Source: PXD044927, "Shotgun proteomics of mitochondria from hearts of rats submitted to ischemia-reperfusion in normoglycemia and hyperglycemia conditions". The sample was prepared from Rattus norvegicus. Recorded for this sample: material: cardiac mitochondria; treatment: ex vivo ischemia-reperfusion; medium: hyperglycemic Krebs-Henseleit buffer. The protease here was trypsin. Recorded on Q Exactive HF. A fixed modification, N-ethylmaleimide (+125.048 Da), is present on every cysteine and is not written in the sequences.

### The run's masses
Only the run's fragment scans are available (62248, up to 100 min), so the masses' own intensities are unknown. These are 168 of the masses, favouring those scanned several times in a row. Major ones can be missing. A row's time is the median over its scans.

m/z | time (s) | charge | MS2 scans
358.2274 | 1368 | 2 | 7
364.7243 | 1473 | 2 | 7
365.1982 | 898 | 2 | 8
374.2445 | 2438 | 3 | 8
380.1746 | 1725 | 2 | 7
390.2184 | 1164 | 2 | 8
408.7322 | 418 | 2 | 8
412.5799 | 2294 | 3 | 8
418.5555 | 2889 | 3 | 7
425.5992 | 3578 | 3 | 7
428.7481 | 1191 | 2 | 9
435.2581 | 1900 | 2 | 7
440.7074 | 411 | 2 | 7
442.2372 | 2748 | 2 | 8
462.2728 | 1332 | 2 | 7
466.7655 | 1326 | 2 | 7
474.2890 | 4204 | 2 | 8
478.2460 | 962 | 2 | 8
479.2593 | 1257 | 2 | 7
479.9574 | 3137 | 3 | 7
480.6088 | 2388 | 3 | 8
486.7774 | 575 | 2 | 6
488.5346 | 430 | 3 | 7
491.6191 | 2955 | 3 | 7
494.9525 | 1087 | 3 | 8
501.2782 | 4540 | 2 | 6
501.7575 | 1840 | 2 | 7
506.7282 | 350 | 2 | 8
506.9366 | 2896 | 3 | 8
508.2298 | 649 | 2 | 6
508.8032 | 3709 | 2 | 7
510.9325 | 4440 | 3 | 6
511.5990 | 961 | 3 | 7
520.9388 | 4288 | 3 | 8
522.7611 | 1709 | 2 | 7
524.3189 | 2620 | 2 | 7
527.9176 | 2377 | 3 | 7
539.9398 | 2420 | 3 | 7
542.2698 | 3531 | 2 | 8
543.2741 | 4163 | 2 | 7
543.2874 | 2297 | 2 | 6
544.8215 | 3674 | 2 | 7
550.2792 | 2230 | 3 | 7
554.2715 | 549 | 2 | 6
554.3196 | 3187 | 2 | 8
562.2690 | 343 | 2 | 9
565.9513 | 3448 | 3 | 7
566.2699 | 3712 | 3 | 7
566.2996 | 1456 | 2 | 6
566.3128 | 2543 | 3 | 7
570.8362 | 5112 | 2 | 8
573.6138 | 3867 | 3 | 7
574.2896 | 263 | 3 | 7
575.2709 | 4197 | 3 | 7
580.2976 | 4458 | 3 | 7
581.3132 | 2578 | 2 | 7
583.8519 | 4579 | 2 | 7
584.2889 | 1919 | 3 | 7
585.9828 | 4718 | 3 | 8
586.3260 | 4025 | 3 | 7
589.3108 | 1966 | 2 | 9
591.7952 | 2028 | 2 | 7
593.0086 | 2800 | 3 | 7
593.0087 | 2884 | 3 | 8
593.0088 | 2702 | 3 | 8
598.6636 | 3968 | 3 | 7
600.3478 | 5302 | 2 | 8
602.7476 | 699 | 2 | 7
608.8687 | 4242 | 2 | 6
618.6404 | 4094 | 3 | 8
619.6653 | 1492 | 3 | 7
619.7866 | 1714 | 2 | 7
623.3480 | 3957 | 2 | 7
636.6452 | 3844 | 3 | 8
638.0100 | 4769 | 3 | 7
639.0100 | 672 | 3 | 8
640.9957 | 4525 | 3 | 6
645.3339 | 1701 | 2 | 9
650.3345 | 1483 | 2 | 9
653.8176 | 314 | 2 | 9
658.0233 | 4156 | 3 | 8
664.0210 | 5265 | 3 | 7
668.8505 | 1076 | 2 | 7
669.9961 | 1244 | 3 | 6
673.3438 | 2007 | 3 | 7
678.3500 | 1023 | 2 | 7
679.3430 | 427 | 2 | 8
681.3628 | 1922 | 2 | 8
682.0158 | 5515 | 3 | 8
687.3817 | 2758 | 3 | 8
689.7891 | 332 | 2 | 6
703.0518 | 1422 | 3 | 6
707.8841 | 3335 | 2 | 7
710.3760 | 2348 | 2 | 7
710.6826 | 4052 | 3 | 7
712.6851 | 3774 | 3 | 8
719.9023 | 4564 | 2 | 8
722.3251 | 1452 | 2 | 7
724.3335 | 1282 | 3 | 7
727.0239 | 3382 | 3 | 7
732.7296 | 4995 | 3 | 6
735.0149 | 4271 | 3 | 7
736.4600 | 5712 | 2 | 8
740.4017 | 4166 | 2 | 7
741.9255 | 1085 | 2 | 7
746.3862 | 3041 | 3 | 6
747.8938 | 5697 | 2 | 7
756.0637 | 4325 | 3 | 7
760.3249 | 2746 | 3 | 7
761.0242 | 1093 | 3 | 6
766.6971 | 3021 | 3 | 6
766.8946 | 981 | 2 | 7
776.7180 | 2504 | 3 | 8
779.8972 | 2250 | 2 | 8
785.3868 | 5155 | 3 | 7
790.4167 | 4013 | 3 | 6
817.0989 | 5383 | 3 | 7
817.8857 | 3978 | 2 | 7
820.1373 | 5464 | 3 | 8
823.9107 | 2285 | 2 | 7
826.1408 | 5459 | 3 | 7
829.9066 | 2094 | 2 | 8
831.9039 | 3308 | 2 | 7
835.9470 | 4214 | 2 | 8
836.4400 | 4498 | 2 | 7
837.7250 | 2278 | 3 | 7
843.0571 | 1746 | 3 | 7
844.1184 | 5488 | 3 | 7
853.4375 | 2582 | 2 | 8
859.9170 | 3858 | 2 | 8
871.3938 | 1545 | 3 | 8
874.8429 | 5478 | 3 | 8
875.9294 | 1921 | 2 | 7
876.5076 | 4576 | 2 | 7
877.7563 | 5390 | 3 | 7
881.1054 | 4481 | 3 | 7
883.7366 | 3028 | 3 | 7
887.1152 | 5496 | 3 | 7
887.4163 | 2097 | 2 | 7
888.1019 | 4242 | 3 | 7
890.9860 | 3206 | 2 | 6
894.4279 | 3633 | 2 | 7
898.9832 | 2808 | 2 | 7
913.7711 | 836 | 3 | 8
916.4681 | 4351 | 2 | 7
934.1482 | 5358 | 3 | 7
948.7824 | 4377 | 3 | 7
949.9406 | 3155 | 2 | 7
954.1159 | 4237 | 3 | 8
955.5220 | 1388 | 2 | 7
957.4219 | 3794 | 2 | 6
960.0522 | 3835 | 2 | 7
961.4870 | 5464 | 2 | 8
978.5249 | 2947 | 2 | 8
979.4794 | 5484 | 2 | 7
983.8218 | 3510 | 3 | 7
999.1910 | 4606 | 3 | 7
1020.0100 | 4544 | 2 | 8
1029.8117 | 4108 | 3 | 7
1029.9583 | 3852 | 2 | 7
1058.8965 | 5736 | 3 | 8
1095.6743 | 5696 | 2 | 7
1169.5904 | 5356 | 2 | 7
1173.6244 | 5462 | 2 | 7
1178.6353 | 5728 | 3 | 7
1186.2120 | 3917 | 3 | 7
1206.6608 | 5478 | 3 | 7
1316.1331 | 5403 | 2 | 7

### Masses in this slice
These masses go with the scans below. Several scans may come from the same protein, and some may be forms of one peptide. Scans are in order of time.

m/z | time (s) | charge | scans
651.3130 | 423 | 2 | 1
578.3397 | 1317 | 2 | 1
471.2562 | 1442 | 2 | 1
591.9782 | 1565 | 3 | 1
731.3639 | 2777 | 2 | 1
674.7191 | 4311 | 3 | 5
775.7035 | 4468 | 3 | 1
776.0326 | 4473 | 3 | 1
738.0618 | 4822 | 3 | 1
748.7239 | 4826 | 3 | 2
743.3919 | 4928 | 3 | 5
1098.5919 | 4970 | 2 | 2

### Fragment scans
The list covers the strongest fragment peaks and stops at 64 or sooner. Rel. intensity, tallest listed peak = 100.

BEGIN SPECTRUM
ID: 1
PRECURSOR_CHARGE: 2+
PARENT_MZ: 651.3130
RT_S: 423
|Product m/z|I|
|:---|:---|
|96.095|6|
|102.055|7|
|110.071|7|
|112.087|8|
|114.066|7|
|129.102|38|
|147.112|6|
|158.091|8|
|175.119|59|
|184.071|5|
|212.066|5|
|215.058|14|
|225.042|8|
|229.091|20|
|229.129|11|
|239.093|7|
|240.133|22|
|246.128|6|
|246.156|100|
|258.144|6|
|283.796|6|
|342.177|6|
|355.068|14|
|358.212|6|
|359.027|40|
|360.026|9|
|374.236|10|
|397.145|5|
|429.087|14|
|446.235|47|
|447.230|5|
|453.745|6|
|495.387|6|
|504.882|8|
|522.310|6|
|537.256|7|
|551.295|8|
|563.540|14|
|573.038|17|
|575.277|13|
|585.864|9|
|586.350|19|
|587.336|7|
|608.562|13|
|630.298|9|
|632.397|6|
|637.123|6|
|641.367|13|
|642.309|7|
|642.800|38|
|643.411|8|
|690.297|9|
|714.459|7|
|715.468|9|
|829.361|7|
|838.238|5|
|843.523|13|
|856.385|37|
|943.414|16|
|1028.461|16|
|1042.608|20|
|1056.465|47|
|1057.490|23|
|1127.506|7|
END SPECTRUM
Assigned peaks:
175.119,y1
246.156,y2
446.235,y4
690.297,y6
229.091,b2
342.177,b3
856.385,b7
1056.465,b9
1127.506,b10
158.091,y1-NH3
229.129,y2-NH3
943.414,y8-NH3
212.066,b2-NH3
642.309,precursor-H2O++
642.800,precursor-NH3++
102.055,imm. E
112.087,imm. R-NH3
Peptide: NNLNREDAEAR
Estimated confidence: very strong
Alternative assignments: none close
From: Dephospho-CoA kinase domain-containing protein (Dcakd, Q6AY55)

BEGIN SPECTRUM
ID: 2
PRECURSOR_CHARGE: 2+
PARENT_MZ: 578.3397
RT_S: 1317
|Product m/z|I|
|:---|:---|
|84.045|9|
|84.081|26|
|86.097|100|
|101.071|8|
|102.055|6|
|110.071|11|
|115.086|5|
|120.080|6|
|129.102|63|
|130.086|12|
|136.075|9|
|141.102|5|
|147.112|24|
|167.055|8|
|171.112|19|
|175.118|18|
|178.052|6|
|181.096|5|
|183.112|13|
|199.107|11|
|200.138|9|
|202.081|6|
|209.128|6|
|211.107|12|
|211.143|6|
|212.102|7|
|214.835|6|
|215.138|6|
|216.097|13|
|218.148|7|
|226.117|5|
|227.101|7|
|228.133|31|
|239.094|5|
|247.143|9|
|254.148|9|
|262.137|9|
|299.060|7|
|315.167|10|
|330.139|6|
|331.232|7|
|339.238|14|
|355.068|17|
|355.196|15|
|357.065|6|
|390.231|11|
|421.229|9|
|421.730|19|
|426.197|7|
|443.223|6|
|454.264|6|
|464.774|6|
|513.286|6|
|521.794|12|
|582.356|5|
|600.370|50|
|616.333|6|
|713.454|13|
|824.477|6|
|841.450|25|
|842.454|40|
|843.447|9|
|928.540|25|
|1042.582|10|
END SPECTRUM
Assigned peaks:
147.112,y1
262.137,y2
390.231,y3
600.370,y5
713.454,y6
928.540,y8
464.774,y8++
1042.582,y9
521.794,y9++
228.133,b2
315.167,b3
443.223,b4
129.102,y1-H2O
130.086,y1-NH3
582.356,y5-H2O
824.477,y7-NH3
513.286,y9-NH3++
211.107,b2-NH3
426.197,b4-NH3
200.138,a2
202.081,internal NS
211.143,internal LP
216.097,internal SQ
330.139,internal NSQ
339.238,internal PLK
454.264,internal PLKD
84.045,imm. Q-NH3
84.081,imm. K-NH3
86.097,imm. L/I
101.071,imm. Q
Peptide: INSQLPLKDK
Estimated confidence: very strong
Alternative assignments: none close
From: Dephospho-CoA kinase domain-containing protein (Dcakd, Q6AY55)

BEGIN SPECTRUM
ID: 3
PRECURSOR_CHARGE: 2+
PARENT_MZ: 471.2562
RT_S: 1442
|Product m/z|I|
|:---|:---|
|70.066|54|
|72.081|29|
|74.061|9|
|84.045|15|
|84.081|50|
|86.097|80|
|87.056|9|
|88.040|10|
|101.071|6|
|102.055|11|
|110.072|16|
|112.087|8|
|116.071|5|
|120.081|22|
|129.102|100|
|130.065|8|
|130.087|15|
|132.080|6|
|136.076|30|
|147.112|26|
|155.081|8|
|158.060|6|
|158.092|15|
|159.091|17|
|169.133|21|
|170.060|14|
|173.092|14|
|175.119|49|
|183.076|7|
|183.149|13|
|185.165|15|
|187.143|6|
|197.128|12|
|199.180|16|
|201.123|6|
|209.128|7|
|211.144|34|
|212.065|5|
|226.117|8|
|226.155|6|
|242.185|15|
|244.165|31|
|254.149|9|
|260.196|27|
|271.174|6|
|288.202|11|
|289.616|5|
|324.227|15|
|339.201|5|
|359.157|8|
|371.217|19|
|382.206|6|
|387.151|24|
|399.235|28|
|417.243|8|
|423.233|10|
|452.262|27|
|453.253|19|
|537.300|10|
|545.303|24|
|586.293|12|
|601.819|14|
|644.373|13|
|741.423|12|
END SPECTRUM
Assigned peaks:
175.119,y1
288.202,y2
417.243,y3
545.303,y4
644.373,y5
741.423,y6
371.217,y6++
158.092,y1-NH3
271.174,y2-NH3
399.235,y3-H2O
183.076,b2-H2O
102.055,a1
173.092,a2
70.066,imm. P
72.081,imm. V
84.045,imm. E-H2O
86.097,imm. L/I
101.071,imm. Q
112.087,imm. R-NH3
Peptide: EAPVQELR
Estimated confidence: very strong
Alternative assignments: none close
From: Vacuolar protein sorting 13 homolog A (Vps13a, A0A8I5ZVN0)

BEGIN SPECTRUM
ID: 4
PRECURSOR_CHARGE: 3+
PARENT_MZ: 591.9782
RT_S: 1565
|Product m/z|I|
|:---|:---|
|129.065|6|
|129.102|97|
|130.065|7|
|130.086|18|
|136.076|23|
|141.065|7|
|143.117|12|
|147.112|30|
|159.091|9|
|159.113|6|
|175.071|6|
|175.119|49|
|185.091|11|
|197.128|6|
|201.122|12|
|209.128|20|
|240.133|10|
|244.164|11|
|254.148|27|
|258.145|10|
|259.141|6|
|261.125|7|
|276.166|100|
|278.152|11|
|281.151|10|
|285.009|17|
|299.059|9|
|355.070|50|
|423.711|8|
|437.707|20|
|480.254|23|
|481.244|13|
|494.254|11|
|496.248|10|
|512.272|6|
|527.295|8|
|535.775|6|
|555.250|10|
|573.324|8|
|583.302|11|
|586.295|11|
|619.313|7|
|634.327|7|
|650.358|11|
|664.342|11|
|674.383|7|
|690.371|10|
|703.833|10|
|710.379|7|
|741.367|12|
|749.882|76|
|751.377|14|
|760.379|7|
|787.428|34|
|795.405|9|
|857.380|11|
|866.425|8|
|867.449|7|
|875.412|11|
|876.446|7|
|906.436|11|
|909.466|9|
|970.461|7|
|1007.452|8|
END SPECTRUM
Assigned peaks:
175.119,y1
276.166,y2
690.371,y6
787.428,y7
760.379,b7
437.707,b8++
494.254,b9++
586.295,b11++
749.882,b14++
259.141,y2-NH3
527.295,y10-H2O++
857.380,b8-NH3
970.461,b9-NH3
634.327,b12-NH3++
741.367,b14-NH3++
512.272,internal PSIVD
Peptide: RRSESSGNLPSIVDTR
Estimated confidence: strong
Alternative assignments: none close
From: A-kinase anchor protein 1, mitochondrial (Akap1, O88884)

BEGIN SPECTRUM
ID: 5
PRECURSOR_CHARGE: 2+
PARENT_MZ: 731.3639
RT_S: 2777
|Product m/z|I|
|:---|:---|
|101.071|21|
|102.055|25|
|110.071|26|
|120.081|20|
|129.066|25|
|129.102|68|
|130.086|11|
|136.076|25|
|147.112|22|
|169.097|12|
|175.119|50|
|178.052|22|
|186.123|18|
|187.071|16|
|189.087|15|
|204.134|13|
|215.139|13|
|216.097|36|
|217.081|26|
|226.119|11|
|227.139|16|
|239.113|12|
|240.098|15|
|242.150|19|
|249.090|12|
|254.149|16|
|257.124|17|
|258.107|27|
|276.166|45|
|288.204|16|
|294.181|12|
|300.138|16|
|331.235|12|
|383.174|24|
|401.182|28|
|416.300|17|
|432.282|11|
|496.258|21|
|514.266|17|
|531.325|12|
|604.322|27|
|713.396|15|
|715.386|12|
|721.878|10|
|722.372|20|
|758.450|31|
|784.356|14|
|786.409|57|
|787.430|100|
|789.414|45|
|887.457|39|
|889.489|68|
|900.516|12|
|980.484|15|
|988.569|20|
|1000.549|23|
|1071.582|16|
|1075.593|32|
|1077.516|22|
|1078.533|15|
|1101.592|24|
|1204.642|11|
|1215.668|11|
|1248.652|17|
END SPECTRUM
Against scan 4, the neutral mass is about 312.20 Da lighter. The peaks in common include scan 4's y1, y2 and y7.
Assigned peaks:
175.119,y1
276.166,y2
787.430,y7
900.516,y8
1071.582,y10
217.081,b2
189.087,a2
102.055,imm. E
Peptide: SESSGNLPSIVDTR
Estimated confidence: strong
Alternative assignments: none close
From: A-kinase anchor protein 1, mitochondrial (Akap1, O88884)

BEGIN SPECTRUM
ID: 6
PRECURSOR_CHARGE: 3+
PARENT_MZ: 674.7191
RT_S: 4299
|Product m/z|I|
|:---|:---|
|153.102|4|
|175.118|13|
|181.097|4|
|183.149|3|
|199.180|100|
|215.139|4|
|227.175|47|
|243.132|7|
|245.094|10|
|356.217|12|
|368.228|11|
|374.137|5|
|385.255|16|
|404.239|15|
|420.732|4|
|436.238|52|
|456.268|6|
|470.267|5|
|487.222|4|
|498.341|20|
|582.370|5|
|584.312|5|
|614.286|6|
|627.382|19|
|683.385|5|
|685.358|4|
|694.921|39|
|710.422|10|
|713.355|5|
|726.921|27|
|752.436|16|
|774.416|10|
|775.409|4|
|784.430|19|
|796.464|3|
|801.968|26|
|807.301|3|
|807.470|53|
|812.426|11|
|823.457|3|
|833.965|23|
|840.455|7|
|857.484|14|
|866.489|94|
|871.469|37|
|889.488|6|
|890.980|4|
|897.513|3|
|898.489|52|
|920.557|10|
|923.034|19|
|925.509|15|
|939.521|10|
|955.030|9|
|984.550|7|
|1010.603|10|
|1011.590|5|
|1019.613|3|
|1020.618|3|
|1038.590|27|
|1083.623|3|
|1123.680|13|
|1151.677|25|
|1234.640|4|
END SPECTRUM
Assigned peaks:
175.118,y1
385.255,y3
498.341,y4
627.382,y5
774.416,y6
871.469,y7
436.238,y7++
984.550,y8
1083.623,y9
726.921,y12++
784.430,y13++
833.965,y14++
898.489,y15++
955.030,y16++
227.175,b2
356.217,b3
840.455,b7
420.732,b7++
939.521,b8
470.267,b8++
1038.590,b9
1151.677,b10
368.228,y3-NH3
710.422,y6-CH4SO
807.470,y7-CH4SO
404.239,y7-CH4SO++
920.557,y8-CH4SO
694.921,y12-CH4SO++
752.436,y13-CH4SO++
801.968,y14-CH4SO++
866.489,y15-CH4SO++
889.488,y15-H2O++
923.034,y16-CH4SO++
199.180,a2
1010.603,a9
1123.680,a10
215.139,internal LE-CO
243.132,internal LE
245.094,internal PM(ox)
374.137,internal PM(ox)E
487.222,internal LPM(ox)E
Peptide: LLEVDNRVVLPM(ox)ELPIR
Estimated confidence: very strong
Alternative assignments: none close
From: Cytochrome c oxidase subunit 2 (Mt-co2, P00406)

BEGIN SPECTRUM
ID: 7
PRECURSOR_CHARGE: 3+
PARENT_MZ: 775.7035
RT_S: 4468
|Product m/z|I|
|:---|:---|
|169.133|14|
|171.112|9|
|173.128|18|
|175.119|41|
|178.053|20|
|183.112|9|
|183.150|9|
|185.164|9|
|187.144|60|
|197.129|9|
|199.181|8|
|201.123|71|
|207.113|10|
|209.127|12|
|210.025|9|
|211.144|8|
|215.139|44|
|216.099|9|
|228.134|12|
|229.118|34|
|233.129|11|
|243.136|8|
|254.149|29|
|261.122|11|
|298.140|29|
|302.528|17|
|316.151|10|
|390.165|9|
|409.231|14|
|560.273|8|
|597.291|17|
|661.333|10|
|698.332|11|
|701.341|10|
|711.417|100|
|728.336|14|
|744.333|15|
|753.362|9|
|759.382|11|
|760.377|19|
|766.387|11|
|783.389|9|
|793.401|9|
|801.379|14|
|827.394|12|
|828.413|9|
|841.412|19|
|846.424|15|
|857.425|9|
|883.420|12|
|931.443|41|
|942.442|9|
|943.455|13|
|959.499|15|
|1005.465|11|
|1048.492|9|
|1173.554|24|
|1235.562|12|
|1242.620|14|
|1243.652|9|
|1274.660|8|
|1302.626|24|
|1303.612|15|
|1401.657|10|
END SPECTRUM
Assigned peaks:
175.119,y1
1173.554,y10
1302.626,y11
1401.657,y12
701.341,y12++
801.379,y14++
931.443,y16++
1048.492,y18++
229.118,b2
316.151,b3
560.273,b5
728.336,y13-NH3++
298.140,b3-H2O
201.123,a2
390.165,internal PYE
Peptide: DLSFPYEAVEGCKQESALGR with an M+1 precursor
Estimated confidence: strong
Alternative assignments: none close
From: A-kinase anchor protein 1, mitochondrial (Akap1, O88884)

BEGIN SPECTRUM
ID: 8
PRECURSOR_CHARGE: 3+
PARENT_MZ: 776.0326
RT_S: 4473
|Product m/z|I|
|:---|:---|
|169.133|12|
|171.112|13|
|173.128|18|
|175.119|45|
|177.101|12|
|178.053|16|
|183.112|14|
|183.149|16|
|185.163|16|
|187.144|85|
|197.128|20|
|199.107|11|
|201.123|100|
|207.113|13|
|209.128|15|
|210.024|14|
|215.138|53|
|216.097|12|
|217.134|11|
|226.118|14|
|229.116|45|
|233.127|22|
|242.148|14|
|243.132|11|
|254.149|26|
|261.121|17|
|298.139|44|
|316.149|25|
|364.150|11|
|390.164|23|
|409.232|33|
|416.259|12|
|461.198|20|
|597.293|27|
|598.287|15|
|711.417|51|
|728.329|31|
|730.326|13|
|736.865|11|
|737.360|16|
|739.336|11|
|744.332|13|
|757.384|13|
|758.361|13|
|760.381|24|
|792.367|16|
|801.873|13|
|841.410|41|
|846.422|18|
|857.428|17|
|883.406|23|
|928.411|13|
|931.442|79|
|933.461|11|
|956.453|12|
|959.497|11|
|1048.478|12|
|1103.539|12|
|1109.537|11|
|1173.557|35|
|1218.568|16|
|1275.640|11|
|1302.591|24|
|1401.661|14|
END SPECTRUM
Assigned peaks:
175.119,y1
416.259,y4
760.381,y7
1173.557,y10
1302.591,y11
1401.661,y12
736.865,y13++
931.442,y16++
1048.478,y18++
229.116,b2
316.149,b3
728.329,y13-NH3++
792.367,y14-H2O++
298.139,b3-H2O
201.123,a2
242.148,internal ALG
364.150,internal YEA
390.164,internal PYE
461.198,internal PYEA
Peptide: DLSFPYEAVEGCKQESALGR with an M+2 precursor
Estimated confidence: very strong
Alternative assignments: none close
From: A-kinase anchor protein 1, mitochondrial (Akap1, O88884)

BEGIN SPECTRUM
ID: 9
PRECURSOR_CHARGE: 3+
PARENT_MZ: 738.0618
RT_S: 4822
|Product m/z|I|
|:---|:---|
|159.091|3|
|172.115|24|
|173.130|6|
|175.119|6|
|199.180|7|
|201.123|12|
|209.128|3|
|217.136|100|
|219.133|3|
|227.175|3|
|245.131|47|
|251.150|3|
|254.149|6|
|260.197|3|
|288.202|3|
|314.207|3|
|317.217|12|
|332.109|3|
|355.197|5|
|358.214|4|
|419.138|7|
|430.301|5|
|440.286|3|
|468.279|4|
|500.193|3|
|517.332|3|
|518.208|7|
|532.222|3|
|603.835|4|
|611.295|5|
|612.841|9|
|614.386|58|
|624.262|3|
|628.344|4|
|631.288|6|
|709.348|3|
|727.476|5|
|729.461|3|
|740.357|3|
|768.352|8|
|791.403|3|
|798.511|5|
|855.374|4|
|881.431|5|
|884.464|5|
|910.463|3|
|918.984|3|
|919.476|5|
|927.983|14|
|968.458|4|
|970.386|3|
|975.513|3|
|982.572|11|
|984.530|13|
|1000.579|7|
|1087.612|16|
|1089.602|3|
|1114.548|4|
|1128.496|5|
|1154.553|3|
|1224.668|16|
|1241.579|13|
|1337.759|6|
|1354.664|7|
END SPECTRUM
Assigned peaks:
260.197,y2
317.217,y3
430.301,y4
517.332,y5
614.386,y6
727.476,y7
798.511,y8
1000.579,y9
1087.612,y10
1224.668,y11
612.841,y11++
1337.759,y12
884.464,y16++
927.983,y17++
984.530,y18++
245.131,b2
358.214,b3
982.572,y9-H2O
603.835,y11-H2O++
918.984,y17-H2O++
919.476,y17-NH3++
975.513,y18-H2O++
217.136,a2
173.130,internal IS-CO
199.180,internal LI-CO
201.123,internal IS
227.175,internal LI
251.150,internal LH
314.207,internal LIS
332.109,internal SED
355.197,internal PSLG
419.138,internal SSED
468.279,internal PSLGL
159.091,imm. W
Peptide: MLISSEDVLHSW(ox)AIPSLGLK
Estimated confidence: strong
Alternative assignments: none close
From: a variant or close relative of Cytochrome c oxidase subunit 2 (Mt-co2, P00406)

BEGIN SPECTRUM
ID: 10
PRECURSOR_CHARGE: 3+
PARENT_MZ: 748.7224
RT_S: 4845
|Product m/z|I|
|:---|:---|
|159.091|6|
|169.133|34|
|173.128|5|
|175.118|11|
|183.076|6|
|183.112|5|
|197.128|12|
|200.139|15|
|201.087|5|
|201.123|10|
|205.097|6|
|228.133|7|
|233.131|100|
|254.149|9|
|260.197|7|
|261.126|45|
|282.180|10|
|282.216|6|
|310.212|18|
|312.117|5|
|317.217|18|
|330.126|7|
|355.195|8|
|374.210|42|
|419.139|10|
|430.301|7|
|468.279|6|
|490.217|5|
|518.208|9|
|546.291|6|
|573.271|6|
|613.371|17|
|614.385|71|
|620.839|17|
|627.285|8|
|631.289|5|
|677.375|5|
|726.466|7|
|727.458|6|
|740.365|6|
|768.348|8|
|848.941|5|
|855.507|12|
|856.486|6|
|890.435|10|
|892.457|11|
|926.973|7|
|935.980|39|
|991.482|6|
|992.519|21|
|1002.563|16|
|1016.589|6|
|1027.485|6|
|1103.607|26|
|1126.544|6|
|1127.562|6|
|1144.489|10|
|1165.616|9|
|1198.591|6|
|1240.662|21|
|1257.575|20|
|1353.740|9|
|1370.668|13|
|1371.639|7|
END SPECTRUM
Against scan 9, the neutral mass is about 31.98 Da heavier. The peaks in common include that scan's y2, y3, y4 and y6.
Assigned peaks:
260.197,y2
317.217,y3
430.301,y4
614.385,y6
727.458,y7
1016.589,y9
1103.607,y10
1240.662,y11
620.839,y11++
1353.740,y12
677.375,y12++
848.941,y15++
892.457,y16++
935.980,y17++
992.519,y18++
261.126,b2
374.210,b3
926.973,y17-H2O++
197.128,b2-CH4SO
310.212,b3-CH4SO
233.131,a2
173.128,internal IS-CO
183.112,internal IS-H2O
201.123,internal IS
282.180,internal AIP
355.195,internal PSLG
419.139,internal SSED
468.279,internal PSLGL
159.091,imm. W
Peptide: M(ox)LISSEDVLHSW(diox)AIPSLGLK
Estimated confidence: strong
Alternative assignments: none close
From: a variant or close relative of Cytochrome c oxidase subunit 2 (Mt-co2, P00406)

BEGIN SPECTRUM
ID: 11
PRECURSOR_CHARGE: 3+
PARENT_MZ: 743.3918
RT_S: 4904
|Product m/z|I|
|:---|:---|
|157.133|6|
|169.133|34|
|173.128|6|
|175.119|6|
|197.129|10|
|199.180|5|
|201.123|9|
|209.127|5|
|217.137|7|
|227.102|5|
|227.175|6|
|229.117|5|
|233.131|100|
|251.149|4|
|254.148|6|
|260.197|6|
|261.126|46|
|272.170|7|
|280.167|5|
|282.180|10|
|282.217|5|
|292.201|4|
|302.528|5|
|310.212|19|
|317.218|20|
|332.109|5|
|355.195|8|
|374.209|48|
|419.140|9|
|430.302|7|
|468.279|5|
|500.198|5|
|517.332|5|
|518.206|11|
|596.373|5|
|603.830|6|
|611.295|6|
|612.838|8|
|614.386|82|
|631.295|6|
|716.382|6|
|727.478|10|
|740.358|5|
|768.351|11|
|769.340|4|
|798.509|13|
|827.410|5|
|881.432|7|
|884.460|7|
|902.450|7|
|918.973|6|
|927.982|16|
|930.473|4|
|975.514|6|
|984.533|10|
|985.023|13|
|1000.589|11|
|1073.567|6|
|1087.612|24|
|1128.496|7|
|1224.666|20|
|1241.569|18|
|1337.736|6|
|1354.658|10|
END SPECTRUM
Relative to scan 9, the neutral mass is about 15.99 Da heavier. The peaks in common include scan 9's y8, y9, y10, y11, y11++, y16++, y17++ and y18++. Shifted by that mass: that scan's b2 to 261.126, b3 to 374.209.
Assigned peaks:
260.197,y2
317.218,y3
430.302,y4
517.332,y5
614.386,y6
727.478,y7
798.509,y8
1000.589,y9
1087.612,y10
1224.666,y11
612.838,y11++
884.460,y16++
927.982,y17++
984.533,y18++
261.126,b2
374.209,b3
596.373,y6-H2O
603.830,y11-H2O++
918.973,y17-H2O++
975.514,y18-H2O++
197.129,b2-CH4SO
310.212,b3-CH4SO
827.410,b8-CH4SO
233.131,a2
173.128,internal IS-CO
199.180,internal LI-CO
201.123,internal IS
227.175,internal LI
251.149,internal LH
282.180,internal AIP
332.109,internal SED
355.195,internal PSLG
419.140,internal SSED
468.279,internal PSLGL
Peptide: M(ox)LISSEDVLHSW(ox)AIPSLGLK
Estimated confidence: strong
Alternative assignments: none close
From: a variant or close relative of Cytochrome c oxidase subunit 2 (Mt-co2, P00406)

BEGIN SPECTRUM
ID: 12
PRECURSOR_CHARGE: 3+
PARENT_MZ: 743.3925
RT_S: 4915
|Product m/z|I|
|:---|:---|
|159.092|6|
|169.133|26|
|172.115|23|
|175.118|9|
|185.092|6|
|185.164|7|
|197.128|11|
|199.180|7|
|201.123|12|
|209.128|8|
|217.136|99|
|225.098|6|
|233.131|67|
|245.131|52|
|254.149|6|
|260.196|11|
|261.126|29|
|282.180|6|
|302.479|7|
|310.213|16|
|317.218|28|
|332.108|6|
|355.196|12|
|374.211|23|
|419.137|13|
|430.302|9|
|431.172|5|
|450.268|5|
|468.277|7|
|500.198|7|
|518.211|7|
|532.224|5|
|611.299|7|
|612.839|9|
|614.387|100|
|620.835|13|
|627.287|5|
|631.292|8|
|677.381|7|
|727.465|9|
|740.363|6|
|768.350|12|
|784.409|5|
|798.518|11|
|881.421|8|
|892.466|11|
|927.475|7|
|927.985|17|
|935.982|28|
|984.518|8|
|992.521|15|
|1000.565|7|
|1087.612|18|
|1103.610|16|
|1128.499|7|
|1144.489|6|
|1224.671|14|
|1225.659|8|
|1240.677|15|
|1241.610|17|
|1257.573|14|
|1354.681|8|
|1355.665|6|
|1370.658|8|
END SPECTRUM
Against scan 10, this peptide measures about 15.99 Da lighter. The peaks in common include that scan's y7, y10, y11, y11++, y12++, y16++, y17++ and y18++. Shifted by that mass: that scan's b2 to 245.131.
Assigned peaks:
260.196,y2
317.218,y3
430.302,y4
614.387,y6
727.465,y7
1103.610,y10
1240.677,y11
620.835,y11++
677.381,y12++
892.466,y16++
935.982,y17++
992.521,y18++
245.131,b2
927.475,y17-NH3++
217.136,a2
185.092,internal PS
201.123,internal IS
225.098,internal HS
282.180,internal AIP
332.108,internal SED
355.196,internal PSLG
419.137,internal SSED
159.092,imm. W
Peptide: MLISSEDVLHSW(diox)AIPSLGLK
Estimated confidence: strong
Alternative assignments: none close
From: a variant or close relative of Cytochrome c oxidase subunit 2 (Mt-co2, P00406)

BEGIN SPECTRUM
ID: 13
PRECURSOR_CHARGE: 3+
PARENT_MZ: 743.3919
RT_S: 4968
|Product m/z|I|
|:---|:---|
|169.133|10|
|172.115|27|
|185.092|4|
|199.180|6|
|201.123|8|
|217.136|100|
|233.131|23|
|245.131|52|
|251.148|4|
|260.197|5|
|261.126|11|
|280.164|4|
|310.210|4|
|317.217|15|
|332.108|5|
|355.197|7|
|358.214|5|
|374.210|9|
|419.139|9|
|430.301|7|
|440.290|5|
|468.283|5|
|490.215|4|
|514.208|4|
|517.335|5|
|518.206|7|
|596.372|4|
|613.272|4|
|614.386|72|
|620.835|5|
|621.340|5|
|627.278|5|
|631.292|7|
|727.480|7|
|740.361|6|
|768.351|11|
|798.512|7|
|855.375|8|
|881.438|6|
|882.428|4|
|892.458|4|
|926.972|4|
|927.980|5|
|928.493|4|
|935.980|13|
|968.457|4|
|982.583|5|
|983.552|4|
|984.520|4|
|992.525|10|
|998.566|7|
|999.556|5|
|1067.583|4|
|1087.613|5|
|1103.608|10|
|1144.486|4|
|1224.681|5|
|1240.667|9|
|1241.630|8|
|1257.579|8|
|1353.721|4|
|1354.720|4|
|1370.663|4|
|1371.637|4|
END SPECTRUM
Same precursor as scan 12. The peaks in common include scan 12's y4, y6, y10, y11, y11++, y16++, y17++ and y18++.
Assigned peaks:
260.197,y2
317.217,y3
430.301,y4
517.335,y5
614.386,y6
798.512,y8
1103.608,y10
1240.667,y11
620.835,y11++
892.458,y16++
935.980,y17++
992.525,y18++
245.131,b2
358.214,b3
596.372,y6-H2O
998.566,y9-H2O
999.556,y9-NH3
926.972,y17-H2O++
217.136,a2
185.092,internal PS
201.123,internal IS
251.148,internal LH
332.108,internal SED
355.197,internal PSLG
419.139,internal SSED
468.283,internal PSLGL
621.340,y11++ 13C
Peptide: MLISSEDVLHSW(diox)AIPSLGLK
Estimated confidence: strong
Alternative assignments: none close
From: a variant or close relative of Cytochrome c oxidase subunit 2 (Mt-co2, P00406)

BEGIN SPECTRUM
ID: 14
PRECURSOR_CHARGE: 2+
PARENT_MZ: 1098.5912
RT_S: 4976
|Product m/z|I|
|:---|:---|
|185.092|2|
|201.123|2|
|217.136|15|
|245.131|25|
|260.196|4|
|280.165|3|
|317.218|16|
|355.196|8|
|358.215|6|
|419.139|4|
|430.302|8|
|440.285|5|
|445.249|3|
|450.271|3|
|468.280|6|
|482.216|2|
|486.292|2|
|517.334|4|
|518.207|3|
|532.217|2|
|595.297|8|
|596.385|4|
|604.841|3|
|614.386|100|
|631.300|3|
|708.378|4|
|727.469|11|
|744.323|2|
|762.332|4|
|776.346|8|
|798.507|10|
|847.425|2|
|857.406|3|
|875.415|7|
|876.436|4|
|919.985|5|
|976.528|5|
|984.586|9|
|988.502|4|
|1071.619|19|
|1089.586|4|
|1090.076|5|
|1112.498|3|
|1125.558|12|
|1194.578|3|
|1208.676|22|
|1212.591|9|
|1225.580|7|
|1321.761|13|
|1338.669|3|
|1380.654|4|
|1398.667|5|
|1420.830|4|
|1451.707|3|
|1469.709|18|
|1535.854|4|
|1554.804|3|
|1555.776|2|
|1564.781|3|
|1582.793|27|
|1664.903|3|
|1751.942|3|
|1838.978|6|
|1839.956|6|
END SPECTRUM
Compared with scan 9, the neutral mass is about 16.00 Da lighter. Recurring here: scan 9's b3, y2, y3, y4, y5, y6, y7 and y8. Shifted by that mass, divided by the ion's charge: scan 9's y9 to 984.586, y10 to 1071.619, y11 to 1208.676, y11++ to 604.841, y12 to 1321.761.
Assigned peaks:
260.196,y2
317.218,y3
430.302,y4
517.334,y5
614.386,y6
727.469,y7
798.507,y8
984.586,y9
1071.619,y10
1208.676,y11
604.841,y11++
1321.761,y12
1420.830,y13
1535.854,y14
1664.903,y15
1751.942,y16
919.985,y17++
976.528,y18++
245.131,b2
358.215,b3
445.249,b4
776.346,b7
875.415,b8
988.502,b9
1125.558,b10
1212.591,b11
1398.667,b12
1469.709,b13
1582.793,b14
857.406,b8-H2O
1194.578,b11-H2O
1380.654,b12-H2O
1451.707,b13-H2O
1564.781,b14-H2O
217.136,a2
847.425,a8
1554.804,a14
1089.586,precursor-H2O++
1090.076,precursor-NH3++
185.092,internal PS
201.123,internal IS
355.196,internal PSLG
419.139,internal SSED
468.280,internal PSLGL
482.216,internal HSWA
Peptide: MLISSEDVLHSWAIPSLGLK
Estimated confidence: very strong
Alternative assignments: none close
From: a variant or close relative of Cytochrome c oxidase subunit 2 (Mt-co2, P00406)

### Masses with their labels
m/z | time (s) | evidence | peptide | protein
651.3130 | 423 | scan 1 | NNLNREDAEAR | Dcakd
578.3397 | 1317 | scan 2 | INSQLPLKDK | Dcakd
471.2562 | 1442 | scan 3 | EAPVQELR | Vps13a
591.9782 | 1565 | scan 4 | RRSESSGNLPSIVDTR | Akap1
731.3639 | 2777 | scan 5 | SESSGNLPSIVDTR | Akap1
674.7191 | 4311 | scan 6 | LLEVDNRVVLPM(ox)ELPIR | Mt-co2
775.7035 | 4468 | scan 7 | DLSFPYEAVEGCKQESALGR with an M+1 precursor | Akap1
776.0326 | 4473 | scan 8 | DLSFPYEAVEGCKQESALGR with an M+2 precursor | Akap1
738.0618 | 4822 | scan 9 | MLISSEDVLHSW(ox)AIPSLGLK | a variant or close relative of Mt-co2
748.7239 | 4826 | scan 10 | M(ox)LISSEDVLHSW(diox)AIPSLGLK | a variant or close relative of Mt-co2
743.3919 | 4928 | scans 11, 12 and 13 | M(ox)LISSEDVLHSW(ox)AIPSLGLK | a variant or close relative of Mt-co2
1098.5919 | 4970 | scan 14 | MLISSEDVLHSWAIPSLGLK | a variant or close relative of Mt-co2

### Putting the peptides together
- Scans 1 and 2: 2 peptides of Dephospho-CoA kinase domain-containing protein (Dcakd, Q6AY55). These scans cover residues 148-168 of its 240 residues.
- Scans 4, 5, 7 and 8: 3 peptides of A-kinase anchor protein 1, mitochondrial (Akap1, O88884). These scans cover residues 99-114 and 149-168 of its 854 residues.
- Scans 6, 9, 10, 11, 12, 13 and 14: 2 peptides of Cytochrome c oxidase subunit 2 (Mt-co2, P00406) or of its close relatives.